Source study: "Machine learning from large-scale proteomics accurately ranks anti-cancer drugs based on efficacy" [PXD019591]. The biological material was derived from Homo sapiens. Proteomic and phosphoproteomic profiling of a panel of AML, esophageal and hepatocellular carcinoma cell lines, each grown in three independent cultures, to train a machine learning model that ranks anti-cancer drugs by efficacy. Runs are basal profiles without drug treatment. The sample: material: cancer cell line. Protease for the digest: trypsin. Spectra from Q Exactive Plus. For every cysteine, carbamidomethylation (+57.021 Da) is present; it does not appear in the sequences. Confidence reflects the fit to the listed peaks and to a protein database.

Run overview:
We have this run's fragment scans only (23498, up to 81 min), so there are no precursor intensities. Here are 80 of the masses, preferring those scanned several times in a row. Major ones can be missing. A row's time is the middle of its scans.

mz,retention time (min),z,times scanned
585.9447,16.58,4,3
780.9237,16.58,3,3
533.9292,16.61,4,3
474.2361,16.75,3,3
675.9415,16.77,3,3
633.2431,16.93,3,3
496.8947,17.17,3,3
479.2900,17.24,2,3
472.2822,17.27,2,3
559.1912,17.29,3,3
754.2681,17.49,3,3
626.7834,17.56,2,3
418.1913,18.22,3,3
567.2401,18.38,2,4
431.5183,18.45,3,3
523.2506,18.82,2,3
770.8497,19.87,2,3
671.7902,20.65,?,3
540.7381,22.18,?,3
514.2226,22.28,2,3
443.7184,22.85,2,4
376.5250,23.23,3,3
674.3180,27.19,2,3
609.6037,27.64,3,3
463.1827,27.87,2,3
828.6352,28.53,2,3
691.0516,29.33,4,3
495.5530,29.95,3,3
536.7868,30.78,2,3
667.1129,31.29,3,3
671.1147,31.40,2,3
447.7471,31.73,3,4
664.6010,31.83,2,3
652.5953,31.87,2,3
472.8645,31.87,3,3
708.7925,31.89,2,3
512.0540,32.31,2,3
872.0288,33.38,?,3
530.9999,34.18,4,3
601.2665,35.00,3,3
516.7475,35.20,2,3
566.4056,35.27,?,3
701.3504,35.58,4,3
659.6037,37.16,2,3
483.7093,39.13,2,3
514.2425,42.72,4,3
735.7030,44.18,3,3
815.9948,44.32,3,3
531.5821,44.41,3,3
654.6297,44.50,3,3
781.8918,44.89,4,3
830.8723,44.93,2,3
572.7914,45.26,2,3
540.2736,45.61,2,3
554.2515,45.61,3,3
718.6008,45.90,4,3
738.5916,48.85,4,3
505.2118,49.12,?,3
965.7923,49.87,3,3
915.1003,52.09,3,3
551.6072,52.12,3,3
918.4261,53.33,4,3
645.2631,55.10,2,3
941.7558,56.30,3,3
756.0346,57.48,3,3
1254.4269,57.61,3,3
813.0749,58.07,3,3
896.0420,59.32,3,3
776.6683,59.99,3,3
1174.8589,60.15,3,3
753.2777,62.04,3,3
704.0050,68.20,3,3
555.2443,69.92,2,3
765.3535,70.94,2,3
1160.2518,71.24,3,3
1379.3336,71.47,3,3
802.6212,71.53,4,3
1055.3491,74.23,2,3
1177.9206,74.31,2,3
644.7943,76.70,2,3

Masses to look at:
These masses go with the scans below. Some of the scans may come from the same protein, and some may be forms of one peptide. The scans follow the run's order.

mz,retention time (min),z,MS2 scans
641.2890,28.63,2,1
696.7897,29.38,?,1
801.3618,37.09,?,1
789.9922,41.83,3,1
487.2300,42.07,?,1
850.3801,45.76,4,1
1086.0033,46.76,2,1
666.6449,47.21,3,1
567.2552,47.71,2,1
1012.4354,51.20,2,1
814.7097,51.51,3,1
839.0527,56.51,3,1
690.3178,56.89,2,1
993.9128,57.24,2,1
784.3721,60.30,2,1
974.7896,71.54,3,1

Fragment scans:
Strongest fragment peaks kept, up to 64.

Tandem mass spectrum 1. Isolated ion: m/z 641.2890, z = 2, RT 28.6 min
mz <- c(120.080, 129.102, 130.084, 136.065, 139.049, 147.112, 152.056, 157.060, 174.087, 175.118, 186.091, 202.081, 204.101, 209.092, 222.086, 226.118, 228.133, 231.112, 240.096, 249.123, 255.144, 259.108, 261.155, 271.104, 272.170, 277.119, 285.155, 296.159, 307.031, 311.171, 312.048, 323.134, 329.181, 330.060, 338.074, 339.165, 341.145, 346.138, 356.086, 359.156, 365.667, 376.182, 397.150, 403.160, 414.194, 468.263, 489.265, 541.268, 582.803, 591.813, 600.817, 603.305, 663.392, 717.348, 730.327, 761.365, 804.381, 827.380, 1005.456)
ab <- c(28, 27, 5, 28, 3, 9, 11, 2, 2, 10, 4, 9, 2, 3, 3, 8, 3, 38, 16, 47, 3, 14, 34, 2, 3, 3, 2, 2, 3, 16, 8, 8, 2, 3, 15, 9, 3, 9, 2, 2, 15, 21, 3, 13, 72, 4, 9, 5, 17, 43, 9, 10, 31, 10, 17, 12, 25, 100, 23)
Candidate peptides:
#1 EFSNSNNLDNK - 99%
From: Zinc finger E-box-binding homeobox 2 (ZEB2, O60315)
Identified fragments: Imm-F (120.080); y1-H2O+ (129.102); y1-NH3+ (130.084); y1+ (147.112); a2+ (249.123); b2-H2O+ (259.108); y2+ (261.155); b2+ (277.119); b3-H2O+ (346.138); y3-NH3+ (359.156); y3+ (376.182); y4+ (489.265); y5+ (603.305); y6+ (717.348); y7+ (804.381); y9+ (1005.456)

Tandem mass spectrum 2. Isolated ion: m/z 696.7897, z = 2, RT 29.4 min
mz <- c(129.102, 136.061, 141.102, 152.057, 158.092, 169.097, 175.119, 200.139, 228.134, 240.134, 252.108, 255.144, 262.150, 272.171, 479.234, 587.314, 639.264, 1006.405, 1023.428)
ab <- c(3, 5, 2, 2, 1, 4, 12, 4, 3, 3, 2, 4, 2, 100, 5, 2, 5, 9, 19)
Candidate peptides:
#1 NLNHCIS(ph)SDPR - 55%
#2 NLNHCISS(ph)DPR - 40%
These differ only in where the modification sits.
From: Histone deacetylase 4 (HDAC4, P56524)
Identified fragments, assuming the first: y1-NH3+ (158.092); y1+ (175.119); a2+ (200.139); b2+ (228.134); internal-NH (252.108); y2-NH3+ (255.144); y2+ (272.171); b4+ (479.234); b5+ (639.264); b9-H3PO4+ (1023.428)

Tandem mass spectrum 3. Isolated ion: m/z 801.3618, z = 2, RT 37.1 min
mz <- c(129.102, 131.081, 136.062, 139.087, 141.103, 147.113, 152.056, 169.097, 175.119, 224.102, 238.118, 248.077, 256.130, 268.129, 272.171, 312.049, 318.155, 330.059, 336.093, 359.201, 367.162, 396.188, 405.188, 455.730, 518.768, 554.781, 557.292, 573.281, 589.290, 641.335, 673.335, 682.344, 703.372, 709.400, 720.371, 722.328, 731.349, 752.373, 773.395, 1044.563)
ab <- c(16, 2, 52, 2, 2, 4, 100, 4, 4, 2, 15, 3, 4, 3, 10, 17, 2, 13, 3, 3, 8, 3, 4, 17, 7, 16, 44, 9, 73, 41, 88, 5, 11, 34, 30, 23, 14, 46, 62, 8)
Candidate peptides:
#1 SAPAS(ph)PTHPGLM(ox)SPR - 98%
From: Forkhead box protein K1 (FOXK1, P85037)
Identified fragments: a2+ (131.081); internal-AP-CO (141.103); internal-AP (169.097); y1+ (175.119); b3-H2O+ (238.118); b3+ (256.130); y2+ (272.171); internal-PAS(ph) (336.093); y3+ (359.201); b5-H3PO4+ (396.188); y8++ (455.730); y10++ (554.781); b12-H3PO4++ (573.281); y11-H3PO4++ (589.290); y13-H3PO4++ (673.335); y7-CH4SO+ (709.400); y13++ (722.328); b8-H3PO4+ (731.349); p-H3PO4++ (752.373); y7+ (773.395); y10-CH4SO+ (1044.563)

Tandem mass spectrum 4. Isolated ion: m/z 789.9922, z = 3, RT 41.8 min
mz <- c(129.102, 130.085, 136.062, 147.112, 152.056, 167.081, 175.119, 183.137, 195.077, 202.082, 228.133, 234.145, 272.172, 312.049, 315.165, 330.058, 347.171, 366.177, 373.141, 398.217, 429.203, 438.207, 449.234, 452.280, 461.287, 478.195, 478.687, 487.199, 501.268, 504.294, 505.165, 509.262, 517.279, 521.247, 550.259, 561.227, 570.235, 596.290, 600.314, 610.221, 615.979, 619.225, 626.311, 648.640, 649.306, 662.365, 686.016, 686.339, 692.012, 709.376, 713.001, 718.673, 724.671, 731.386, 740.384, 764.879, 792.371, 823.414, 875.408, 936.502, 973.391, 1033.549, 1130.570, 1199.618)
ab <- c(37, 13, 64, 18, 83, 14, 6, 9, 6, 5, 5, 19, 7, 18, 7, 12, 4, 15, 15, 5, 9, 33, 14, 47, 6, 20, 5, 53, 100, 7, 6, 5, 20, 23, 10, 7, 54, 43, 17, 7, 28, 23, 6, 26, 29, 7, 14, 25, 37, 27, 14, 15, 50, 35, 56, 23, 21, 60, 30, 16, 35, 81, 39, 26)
Candidate peptides:
#1 LDHS(ph)RSNT(ph)PS(ph)PLNLSSTSSK - 50%
#2 LDHSRS(ph)NT(ph)PS(ph)PLNLSSTSSK - 45%
These differ only in where the modification sits.
From: Zinc finger E-box-binding homeobox 2 (ZEB2, O60315)
Identified fragments, assuming the first: y1-H2O+ (129.102); y1-NH3+ (130.085); y1+ (147.112); y2+ (234.145); internal-NLS (315.165); b3+ (366.177); b8-H3PO4++ (487.199); y5+ (509.262); y10++ (517.279); y6+ (596.290); y12-H3PO4++ (600.314); b10-H3PO4++ (619.225); y12++ (649.306); y7+ (709.376); b7-H3PO4+ (792.371); y8+ (823.414); y9+ (936.502); b8-H3PO4+ (973.391); y10+ (1033.549); y12-H3PO4+ (1199.618)

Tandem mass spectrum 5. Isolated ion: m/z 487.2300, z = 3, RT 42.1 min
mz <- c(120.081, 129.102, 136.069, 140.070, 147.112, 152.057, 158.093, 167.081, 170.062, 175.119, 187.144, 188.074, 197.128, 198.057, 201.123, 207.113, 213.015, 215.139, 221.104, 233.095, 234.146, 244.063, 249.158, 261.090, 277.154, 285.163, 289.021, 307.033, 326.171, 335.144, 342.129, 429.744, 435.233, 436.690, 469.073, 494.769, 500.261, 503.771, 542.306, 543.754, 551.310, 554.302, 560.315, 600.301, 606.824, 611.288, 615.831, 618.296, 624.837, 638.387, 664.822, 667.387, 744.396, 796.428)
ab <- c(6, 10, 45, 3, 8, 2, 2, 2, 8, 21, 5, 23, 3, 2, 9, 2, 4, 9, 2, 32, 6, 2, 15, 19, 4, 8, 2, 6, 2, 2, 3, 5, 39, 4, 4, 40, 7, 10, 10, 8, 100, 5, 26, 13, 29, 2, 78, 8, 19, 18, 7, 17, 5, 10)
Candidate peptides:
#1 MEITIRNS(ph)PYR - 99%
From: Cyclin-dependent kinase 11A (CDK11A, Q9UQ88) (or a close relative)
Identified fragments: y1-NH3+ (158.093); y1+ (175.119); internal-IT-CO (187.144); internal-IT-H2O (197.128); internal-IT (215.139); a2+ (233.095); b2+ (261.090); y3+ (435.233); y6++ (436.690); y8-H3PO4++ (494.769); y8++ (543.754); y9-H3PO4++ (551.310); y9++ (600.301); y10-H3PO4++ (615.831); y5-H3PO4+ (618.296); y10++ (664.822); b6+ (744.396)

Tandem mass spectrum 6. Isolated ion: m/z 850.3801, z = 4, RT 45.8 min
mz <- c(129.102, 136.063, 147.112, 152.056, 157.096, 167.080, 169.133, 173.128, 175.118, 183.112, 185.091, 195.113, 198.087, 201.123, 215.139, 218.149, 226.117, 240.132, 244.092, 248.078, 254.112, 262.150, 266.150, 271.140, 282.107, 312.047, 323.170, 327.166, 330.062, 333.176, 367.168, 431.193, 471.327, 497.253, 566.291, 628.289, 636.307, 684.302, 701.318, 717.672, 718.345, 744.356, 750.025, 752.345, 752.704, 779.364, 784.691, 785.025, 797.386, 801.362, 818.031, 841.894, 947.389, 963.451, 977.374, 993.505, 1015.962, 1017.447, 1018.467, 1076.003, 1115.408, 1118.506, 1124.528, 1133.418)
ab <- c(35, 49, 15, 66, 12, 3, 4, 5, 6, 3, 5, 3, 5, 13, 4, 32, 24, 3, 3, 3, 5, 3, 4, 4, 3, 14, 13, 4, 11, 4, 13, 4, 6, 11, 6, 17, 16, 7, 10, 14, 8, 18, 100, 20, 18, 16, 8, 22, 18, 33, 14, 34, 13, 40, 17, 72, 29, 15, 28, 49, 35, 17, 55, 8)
Candidate peptides:
#1 TQHSS(ph)LDQSSPPQSGVSTSYNHPVLGMYDAK - 40%
#2 TQHS(ph)SLDQSSPPQSGVSTSYNHPVLGMYDAK - 35%
#3 TQHSSLDQSS(ph)PPQSGVSTSYNHPVLGMYDAK - 5%
These differ only in where the modification sits.
From: Histone deacetylase 4 (HDAC4, P56524), if the peptide is right
Identified fragments, assuming the first: y1-H2O+ (129.102); y1+ (147.112); internal-GV (157.096); internal-SP-H2O (167.080); internal-SP (185.091); internal-PP (195.113); y2-NH3+ (201.123); y2+ (218.149); internal-PQ (226.117); internal-DQ (244.092); internal-PPQ (323.170); y3+ (333.176); b3+ (367.168); y9++ (497.253); internal-PPQSGV (566.291); b6-H3PO4+ (636.307); y6+ (684.302); y20+++ (717.672); y21+++ (750.025); y7-H2O+ (779.364); y7+ (797.386); y15++ (841.894); y18++ (963.451); b8+ (977.374); y9+ (993.505); y19-H2O++ (1018.467); y20++ (1076.003); y21++ (1124.528); b10-H2O+ (1133.418)

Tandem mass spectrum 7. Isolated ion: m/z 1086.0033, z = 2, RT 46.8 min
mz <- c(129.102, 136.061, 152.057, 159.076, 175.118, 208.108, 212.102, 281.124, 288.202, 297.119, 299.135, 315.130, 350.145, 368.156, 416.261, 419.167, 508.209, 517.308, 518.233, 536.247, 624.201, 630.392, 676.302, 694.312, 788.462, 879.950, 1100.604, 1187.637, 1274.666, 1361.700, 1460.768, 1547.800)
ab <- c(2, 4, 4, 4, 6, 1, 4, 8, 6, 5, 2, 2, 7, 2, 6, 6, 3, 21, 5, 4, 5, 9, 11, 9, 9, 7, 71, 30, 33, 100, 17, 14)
Candidate peptides:
#1 TGSS(ph)PNSVSSSPTNSAITQLR - 80%
#2 TGS(ph)SPNSVSSSPTNSAITQLR - 15%
These differ only in where the modification sits.
From: Zinc finger E-box-binding homeobox 2 (ZEB2, O60315)
Identified fragments, assuming the first: b2+ (159.076); y1+ (175.118); internal-PN (212.102); internal-PNS-H2O (281.124); y2+ (288.202); internal-PNS (299.135); b4-H3PO4+ (315.130); y3+ (416.261); y4+ (517.308); b6+ (624.201); y5+ (630.392); y7+ (788.462); y17++ (879.950); y10+ (1100.604); y11+ (1187.637); y12+ (1274.666); y13+ (1361.700); y14+ (1460.768); y15+ (1547.800)

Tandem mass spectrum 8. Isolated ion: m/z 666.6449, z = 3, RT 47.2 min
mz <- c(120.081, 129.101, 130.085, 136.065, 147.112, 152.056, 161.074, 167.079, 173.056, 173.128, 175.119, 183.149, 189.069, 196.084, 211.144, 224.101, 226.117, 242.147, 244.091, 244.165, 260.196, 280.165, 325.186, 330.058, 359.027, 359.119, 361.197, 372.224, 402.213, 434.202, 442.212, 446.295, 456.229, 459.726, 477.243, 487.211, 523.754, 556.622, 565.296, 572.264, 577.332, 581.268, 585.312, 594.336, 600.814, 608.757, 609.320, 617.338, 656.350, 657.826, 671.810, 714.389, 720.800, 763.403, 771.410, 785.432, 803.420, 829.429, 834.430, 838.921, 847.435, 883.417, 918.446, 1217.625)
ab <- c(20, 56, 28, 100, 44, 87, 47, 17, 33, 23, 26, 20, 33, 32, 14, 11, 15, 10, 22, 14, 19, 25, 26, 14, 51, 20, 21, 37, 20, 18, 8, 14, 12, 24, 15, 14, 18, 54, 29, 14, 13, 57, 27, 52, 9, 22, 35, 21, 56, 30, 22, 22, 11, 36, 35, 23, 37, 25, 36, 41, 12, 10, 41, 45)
Candidate peptides:
#1 GMTS(ph)PINPYKDHMSVLK - 90%
#2 GMT(ph)SPINPYKDHMSVLK - 5%
These differ only in where the modification sits.
From: Zinc finger E-box-binding homeobox 2 (ZEB2, O60315)
Identified fragments, assuming the first: y1-H2O+ (129.101); y1-NH3+ (130.085); y1+ (147.112); a2+ (161.074); b2+ (189.069); y2+ (260.196); y5-H2O++ (280.165); internal-PIN (325.186); y4+ (446.295); y5+ (577.332); y10-NH3++ (600.814); y10++ (609.320); y11-NH3++ (657.826); y6+ (714.389); y13++ (771.410); y7+ (829.429); y10+ (1217.625)

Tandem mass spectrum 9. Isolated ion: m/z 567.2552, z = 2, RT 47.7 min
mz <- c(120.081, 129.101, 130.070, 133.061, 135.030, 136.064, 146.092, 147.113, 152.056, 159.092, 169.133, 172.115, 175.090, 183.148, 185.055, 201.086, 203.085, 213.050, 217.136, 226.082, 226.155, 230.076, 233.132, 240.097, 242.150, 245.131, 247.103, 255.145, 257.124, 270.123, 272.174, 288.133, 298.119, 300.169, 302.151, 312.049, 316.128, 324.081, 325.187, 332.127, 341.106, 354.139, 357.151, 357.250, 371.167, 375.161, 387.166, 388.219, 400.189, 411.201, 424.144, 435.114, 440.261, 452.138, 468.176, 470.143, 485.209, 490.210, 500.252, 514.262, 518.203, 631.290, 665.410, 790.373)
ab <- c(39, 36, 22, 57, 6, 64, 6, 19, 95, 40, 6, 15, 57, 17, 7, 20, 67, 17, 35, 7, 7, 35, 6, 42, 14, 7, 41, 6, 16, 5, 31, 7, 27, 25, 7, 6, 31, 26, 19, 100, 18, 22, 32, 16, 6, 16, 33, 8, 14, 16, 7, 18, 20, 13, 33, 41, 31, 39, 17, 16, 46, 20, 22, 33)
Candidate peptides:
#1 MAEWIQQNN - 99%
From: Ubiquitin carboxyl-terminal hydrolase 9X (USP9X, Q93008) (or a close relative)
Identified fragments: y1+ (133.061); Imm-W (159.092); a2+ (175.090); b2+ (203.085); y2-NH3+ (230.076); y2+ (247.103); b3+ (332.127); y3-H2O+ (357.151); internal-QQN (371.167); y3+ (375.161); internal-AEW (387.166); y4-H2O+ (485.209); a4+ (490.210); internal-AEWI (500.252); b4+ (518.203); b5+ (631.290)

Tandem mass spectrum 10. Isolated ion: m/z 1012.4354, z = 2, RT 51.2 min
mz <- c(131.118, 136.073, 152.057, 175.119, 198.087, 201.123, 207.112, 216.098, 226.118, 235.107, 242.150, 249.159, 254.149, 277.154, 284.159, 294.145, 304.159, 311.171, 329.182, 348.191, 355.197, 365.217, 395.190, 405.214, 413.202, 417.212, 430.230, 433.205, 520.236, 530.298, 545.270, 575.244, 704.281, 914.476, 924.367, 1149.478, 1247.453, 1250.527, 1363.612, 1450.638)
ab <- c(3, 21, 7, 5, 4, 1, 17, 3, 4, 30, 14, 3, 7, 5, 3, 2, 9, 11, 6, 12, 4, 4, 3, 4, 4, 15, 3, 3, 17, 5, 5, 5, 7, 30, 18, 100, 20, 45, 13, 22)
Candidate peptides:
#1 AYLQSITPQGYS(ph)DSEER - 98%
From: Zinc finger E-box-binding homeobox 2 (ZEB2, O60315)
Identified fragments: Imm-Y (136.073); y1+ (175.119); internal-QS-H2O (198.087); internal-SI (201.123); a2+ (207.112); internal-QS (216.098); internal-PQ (226.118); b2+ (235.107); internal-LQ (242.150); internal-YL-CO (249.159); internal-YL (277.154); y2+ (304.159); internal-LQS-H2O (311.171); internal-LQS (329.182); b3+ (348.191); internal-YLQ (405.214); internal-QSIT (430.230); y3+ (433.205); y4+ (520.236); b5-H2O+ (545.270); y10-H3PO4++ (575.244); y6-H3PO4+ (704.281); y8-H3PO4+ (924.367); y10-H3PO4+ (1149.478); y10+ (1247.453); y11-H3PO4+ (1250.527); y12-H3PO4+ (1363.612); y13-H3PO4+ (1450.638)

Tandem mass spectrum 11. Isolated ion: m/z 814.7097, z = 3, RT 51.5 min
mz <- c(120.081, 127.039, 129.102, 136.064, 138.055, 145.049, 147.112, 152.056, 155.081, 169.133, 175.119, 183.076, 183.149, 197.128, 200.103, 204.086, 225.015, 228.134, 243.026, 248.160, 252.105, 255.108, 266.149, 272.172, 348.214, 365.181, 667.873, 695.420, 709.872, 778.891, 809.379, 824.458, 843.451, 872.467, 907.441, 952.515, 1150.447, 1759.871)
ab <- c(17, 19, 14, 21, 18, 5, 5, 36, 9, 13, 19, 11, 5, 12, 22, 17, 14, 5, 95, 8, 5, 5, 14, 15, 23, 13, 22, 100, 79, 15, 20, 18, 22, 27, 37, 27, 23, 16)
Candidate peptides:
#1 AQSS(ph)PAS(ph)ATFPVSVQEPPTKPR - 25%
#2 AQSS(ph)PASAT(ph)FPVSVQEPPTKPR - 20%
#3 AQS(ph)S(ph)PASATFPVSVQEPPTKPR - 20%
#4 AQS(ph)SPAS(ph)ATFPVSVQEPPTKPR - 5%
These differ only in where the modification sits.
From: Histone deacetylase 4 (HDAC4, P56524), if the peptide is right
Identified fragments, assuming the first: Imm-F (120.081); y1+ (175.119); b2-NH3+ (183.076); b2+ (200.103); y2+ (272.172); y6++ (348.214); y12++ (667.873); y6+ (695.420); y7+ (824.458); y8+ (952.515)

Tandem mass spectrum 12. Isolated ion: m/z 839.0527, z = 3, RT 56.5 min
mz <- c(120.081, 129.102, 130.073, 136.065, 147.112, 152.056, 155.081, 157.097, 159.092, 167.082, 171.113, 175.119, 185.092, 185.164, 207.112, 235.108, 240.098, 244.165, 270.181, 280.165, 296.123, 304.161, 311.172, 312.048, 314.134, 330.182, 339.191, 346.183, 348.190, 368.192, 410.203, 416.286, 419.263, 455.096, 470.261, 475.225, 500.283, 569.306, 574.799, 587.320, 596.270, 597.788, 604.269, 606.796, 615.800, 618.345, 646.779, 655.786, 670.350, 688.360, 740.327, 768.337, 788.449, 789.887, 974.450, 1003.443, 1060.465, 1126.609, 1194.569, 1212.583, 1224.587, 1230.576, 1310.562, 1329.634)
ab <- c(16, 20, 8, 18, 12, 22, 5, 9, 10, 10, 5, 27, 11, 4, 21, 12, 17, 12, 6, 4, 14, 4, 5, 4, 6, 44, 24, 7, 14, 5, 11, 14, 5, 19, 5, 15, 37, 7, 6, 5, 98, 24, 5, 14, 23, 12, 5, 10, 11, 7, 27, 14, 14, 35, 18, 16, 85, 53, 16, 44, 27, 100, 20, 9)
Candidate peptides:
#1 SFNSDSPSIIGVPSETQTS(ph)PVER via the M+1 peak - 40%
#2 SFNSDSPSIIGVPSET(ph)QTSPVER via the M+1 peak - 20%
#3 SFNSDSPSIIGVPSETQT(ph)SPVER via the M+1 peak - 15%
#4 SFNSDSPSIIGVPS(ph)ETQTSPVER via the M+1 peak - 10%
These differ only in where the modification sits.
From: Uncharacterized protein KIAA1958 (KIAA1958, Q8N8K9)
Identified fragments, assuming the first: Imm-F (120.081); y1+ (175.119); a2+ (207.112); b2+ (235.108); internal-IGV (270.181); internal-PSE-H2O (296.123); y2+ (304.161); internal-PSE (314.134); y4+ (500.283); y5-H3PO4+ (569.306); y11-H3PO4++ (606.796); y11-H2O++ (646.779); y11++ (655.786); y6-H3PO4+ (670.350); y11-H3PO4+ (1212.583); y11+ (1310.562)

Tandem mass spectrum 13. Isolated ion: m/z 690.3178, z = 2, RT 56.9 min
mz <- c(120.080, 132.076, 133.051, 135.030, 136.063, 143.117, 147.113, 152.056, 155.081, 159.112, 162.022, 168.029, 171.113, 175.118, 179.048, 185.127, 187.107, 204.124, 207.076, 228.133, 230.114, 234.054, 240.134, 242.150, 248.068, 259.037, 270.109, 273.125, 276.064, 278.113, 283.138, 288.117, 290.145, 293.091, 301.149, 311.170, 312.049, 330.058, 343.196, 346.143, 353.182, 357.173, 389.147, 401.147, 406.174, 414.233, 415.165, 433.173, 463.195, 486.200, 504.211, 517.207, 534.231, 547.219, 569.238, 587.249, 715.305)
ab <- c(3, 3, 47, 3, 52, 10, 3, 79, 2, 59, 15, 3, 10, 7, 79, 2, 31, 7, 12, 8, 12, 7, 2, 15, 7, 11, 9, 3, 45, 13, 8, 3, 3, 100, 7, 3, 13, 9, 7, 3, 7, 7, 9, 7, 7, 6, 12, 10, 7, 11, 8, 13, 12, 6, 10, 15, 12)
Candidate peptides:
#1 SVMDATQIAGLNC - 99%
From: Heat shock 70 kDa protein 4 (HSPA4, P34932)
Identified fragments: internal-GL-CO (143.117); a2+ (159.112); internal-GL (171.113); y1+ (179.048); internal-IA (185.127); b2+ (187.107); internal-LN (228.133); internal-TQ (230.114); internal-QI (242.150); internal-DAT-H2O (270.109); y2-NH3+ (276.064); internal-ATQ-H2O (283.138); internal-DAT (288.117); y2+ (293.091); internal-ATQ (301.149); internal-TQI (343.196); internal-VMD (346.143); y3-NH3+ (389.147); y3+ (406.174); internal-ATQI (414.233); b4-H2O+ (415.165); b4+ (433.173); y4+ (463.195); b5-H2O+ (486.200); b5+ (504.211); y5-NH3+ (517.207); y5+ (534.231); b6-H2O+ (587.249); b7-H2O+ (715.305)

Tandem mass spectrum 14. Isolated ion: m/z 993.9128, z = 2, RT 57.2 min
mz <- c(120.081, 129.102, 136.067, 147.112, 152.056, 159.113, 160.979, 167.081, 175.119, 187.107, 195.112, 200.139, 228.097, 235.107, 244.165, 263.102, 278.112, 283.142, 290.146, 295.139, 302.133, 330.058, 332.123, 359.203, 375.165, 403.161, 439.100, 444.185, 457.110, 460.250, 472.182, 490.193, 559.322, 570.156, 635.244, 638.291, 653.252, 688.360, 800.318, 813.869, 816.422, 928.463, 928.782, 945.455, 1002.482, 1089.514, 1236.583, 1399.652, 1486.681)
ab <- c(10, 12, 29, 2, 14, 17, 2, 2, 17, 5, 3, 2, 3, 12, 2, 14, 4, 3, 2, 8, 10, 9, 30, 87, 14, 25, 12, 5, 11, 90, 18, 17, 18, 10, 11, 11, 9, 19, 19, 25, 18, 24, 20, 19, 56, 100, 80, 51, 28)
Candidate peptides:
#1 DFS(ph)ASYFSGEQEVTPSR - 99%
From: Centromere protein F (CENPF, P49454)
Identified fragments: Imm-F (120.081); y1+ (175.119); a2+ (235.107); b2+ (263.102); b3-H3PO4+ (332.123); y3+ (359.203); b4-H3PO4+ (403.161); y4+ (460.250); b5-H3PO4+ (490.193); y5+ (559.322); b5-H2O+ (570.156); b6-H3PO4+ (653.252); y6+ (688.360); b7-H3PO4+ (800.318); y15-H3PO4++ (813.869); y7+ (816.422); y8+ (945.455); y9+ (1002.482); y10+ (1089.514); y11+ (1236.583); y12+ (1399.652); y13+ (1486.681)

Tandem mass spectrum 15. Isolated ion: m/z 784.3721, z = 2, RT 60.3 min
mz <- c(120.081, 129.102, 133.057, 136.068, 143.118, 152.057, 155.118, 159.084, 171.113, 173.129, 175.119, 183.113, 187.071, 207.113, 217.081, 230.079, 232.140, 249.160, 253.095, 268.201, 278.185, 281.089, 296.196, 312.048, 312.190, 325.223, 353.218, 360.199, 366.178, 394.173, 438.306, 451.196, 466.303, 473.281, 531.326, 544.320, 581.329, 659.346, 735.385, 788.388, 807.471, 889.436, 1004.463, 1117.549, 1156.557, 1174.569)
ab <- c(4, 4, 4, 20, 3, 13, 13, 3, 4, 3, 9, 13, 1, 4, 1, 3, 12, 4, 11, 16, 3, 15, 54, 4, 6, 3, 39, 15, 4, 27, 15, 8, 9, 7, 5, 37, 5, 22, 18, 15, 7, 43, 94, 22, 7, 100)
Candidate peptides:
#1 S(ph)LLGIDTEDAIQGR - 99%
From: Centromere protein F (CENPF, P49454)
Identified fragments: internal-LG-CO (143.118); internal-LG (171.113); y1+ (175.119); b2-H3PO4+ (183.113); internal-DA (187.071); internal-DT (217.081); y2+ (232.140); a2+ (253.095); b2+ (281.089); b3-H3PO4+ (296.196); b4-H3PO4+ (353.218); y3+ (360.199); a3+ (366.178); b3+ (394.173); b4+ (451.196); b5-H3PO4+ (466.303); y4+ (473.281); y5+ (544.320); b6-H3PO4+ (581.329); y6+ (659.346); p-H3PO4++ (735.385); y7+ (788.388); y8+ (889.436); y9+ (1004.463); y10+ (1117.549); y11-H2O+ (1156.557); y11+ (1174.569)

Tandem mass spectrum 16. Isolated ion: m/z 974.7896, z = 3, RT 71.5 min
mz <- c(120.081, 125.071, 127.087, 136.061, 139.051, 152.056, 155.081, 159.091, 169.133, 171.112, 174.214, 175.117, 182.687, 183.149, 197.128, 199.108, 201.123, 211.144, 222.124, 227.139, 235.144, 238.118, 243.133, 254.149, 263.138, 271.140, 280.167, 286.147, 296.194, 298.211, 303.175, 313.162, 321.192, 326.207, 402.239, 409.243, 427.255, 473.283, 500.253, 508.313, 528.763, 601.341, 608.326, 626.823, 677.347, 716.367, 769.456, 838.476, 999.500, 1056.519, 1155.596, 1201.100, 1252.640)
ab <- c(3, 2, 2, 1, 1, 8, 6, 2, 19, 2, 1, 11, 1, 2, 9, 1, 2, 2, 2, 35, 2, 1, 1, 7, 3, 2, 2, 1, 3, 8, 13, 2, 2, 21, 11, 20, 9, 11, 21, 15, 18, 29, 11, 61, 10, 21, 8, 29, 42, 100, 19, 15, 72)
Candidate peptides:
#1 (ac)-ALVTVSRS(ph)PPGS(ph)GASTPVGPWDQAVQR - 55%
#2 (ac)-ALVTVSRS(ph)PPGSGAS(ph)TPVGPWDQAVQR - 30%
#3 (ac)-ALVTVSRS(ph)PPGSGAST(ph)PVGPWDQAVQR - 10%
These differ only in where the modification sits.
From: Protein phosphatase Slingshot homolog 3 (SSH3, Q8TE77)
Identified fragments, assuming the first: internal-PG-CO (127.087); internal-PG (155.081); Imm-W (159.091); internal-PV-CO (169.133); internal-AV (171.112); y1+ (175.117); internal-PV (197.128); internal-TP (199.108); internal-VT (201.123); b2+ (227.139); internal-PVG (254.149); y2-NH3+ (286.147); a3+ (298.211); y2+ (303.175); b3+ (326.207); b4-H2O+ (409.243); b4+ (427.255); y4+ (473.283); y8++ (500.253); b5-H2O+ (508.313); y9++ (528.763); y5+ (601.341); y11++ (626.823); y12++ (677.347); y6+ (716.367); b7+ (769.456); b8-H3PO4+ (838.476); y8+ (999.500); y9+ (1056.519); y10+ (1155.596); y11+ (1252.640)

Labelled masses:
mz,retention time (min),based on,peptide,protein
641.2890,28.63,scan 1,EFSNSNNLDNK,ZEB2
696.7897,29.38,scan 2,NLNHCIS(ph)SDPR (site uncertain),HDAC4
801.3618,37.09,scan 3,SAPAS(ph)PTHPGLM(ox)SPR,FOXK1
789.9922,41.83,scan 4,LDHS(ph)RSNT(ph)PS(ph)PLNLSSTSSK (site uncertain),ZEB2
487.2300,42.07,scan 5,MEITIRNS(ph)PYR,CDK11A (or a close relative)
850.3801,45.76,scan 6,TQHSS(ph)LDQSSPPQSGVSTSYNHPVLGMYDAK (only a guess),"HDAC4, if the peptide is right"
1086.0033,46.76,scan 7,TGSS(ph)PNSVSSSPTNSAITQLR (site uncertain),ZEB2
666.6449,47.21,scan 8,GMTS(ph)PINPYKDHMSVLK (site uncertain),ZEB2
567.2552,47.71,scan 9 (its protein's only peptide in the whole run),MAEWIQQNN,USP9X (or a close relative) (rests on one peptide)
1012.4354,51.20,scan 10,AYLQSITPQGYS(ph)DSEER,ZEB2
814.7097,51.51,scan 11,AQSS(ph)PAS(ph)ATFPVSVQEPPTKPR (only a guess),"HDAC4, if the peptide is right"
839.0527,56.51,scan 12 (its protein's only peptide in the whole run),SFNSDSPSIIGVPSETQTS(ph)PVER via the M+1 peak (site uncertain),KIAA1958 (rests on one peptide)
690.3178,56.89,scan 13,SVMDATQIAGLNC,HSPA4
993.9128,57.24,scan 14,DFS(ph)ASYFSGEQEVTPSR,CENPF
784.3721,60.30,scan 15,S(ph)LLGIDTEDAIQGR,CENPF
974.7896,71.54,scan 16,(ac)-ALVTVSRS(ph)PPGS(ph)GASTPVGPWDQAVQR (site uncertain),SSH3

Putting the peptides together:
- Scans 1, 4, 7, 8 and 10: 5 peptides of Zinc finger E-box-binding homeobox 2 (ZEB2, O60315). These scans cover residues 350-370, 644-660, 775-794, 868-878 and 1111-1127 of its 1214 residues.
- Scans 14 and 15: 2 peptides of Centromere protein F (CENPF, P49454). These scans cover residues 240-256 and 1654-1667 of its 3114 residues.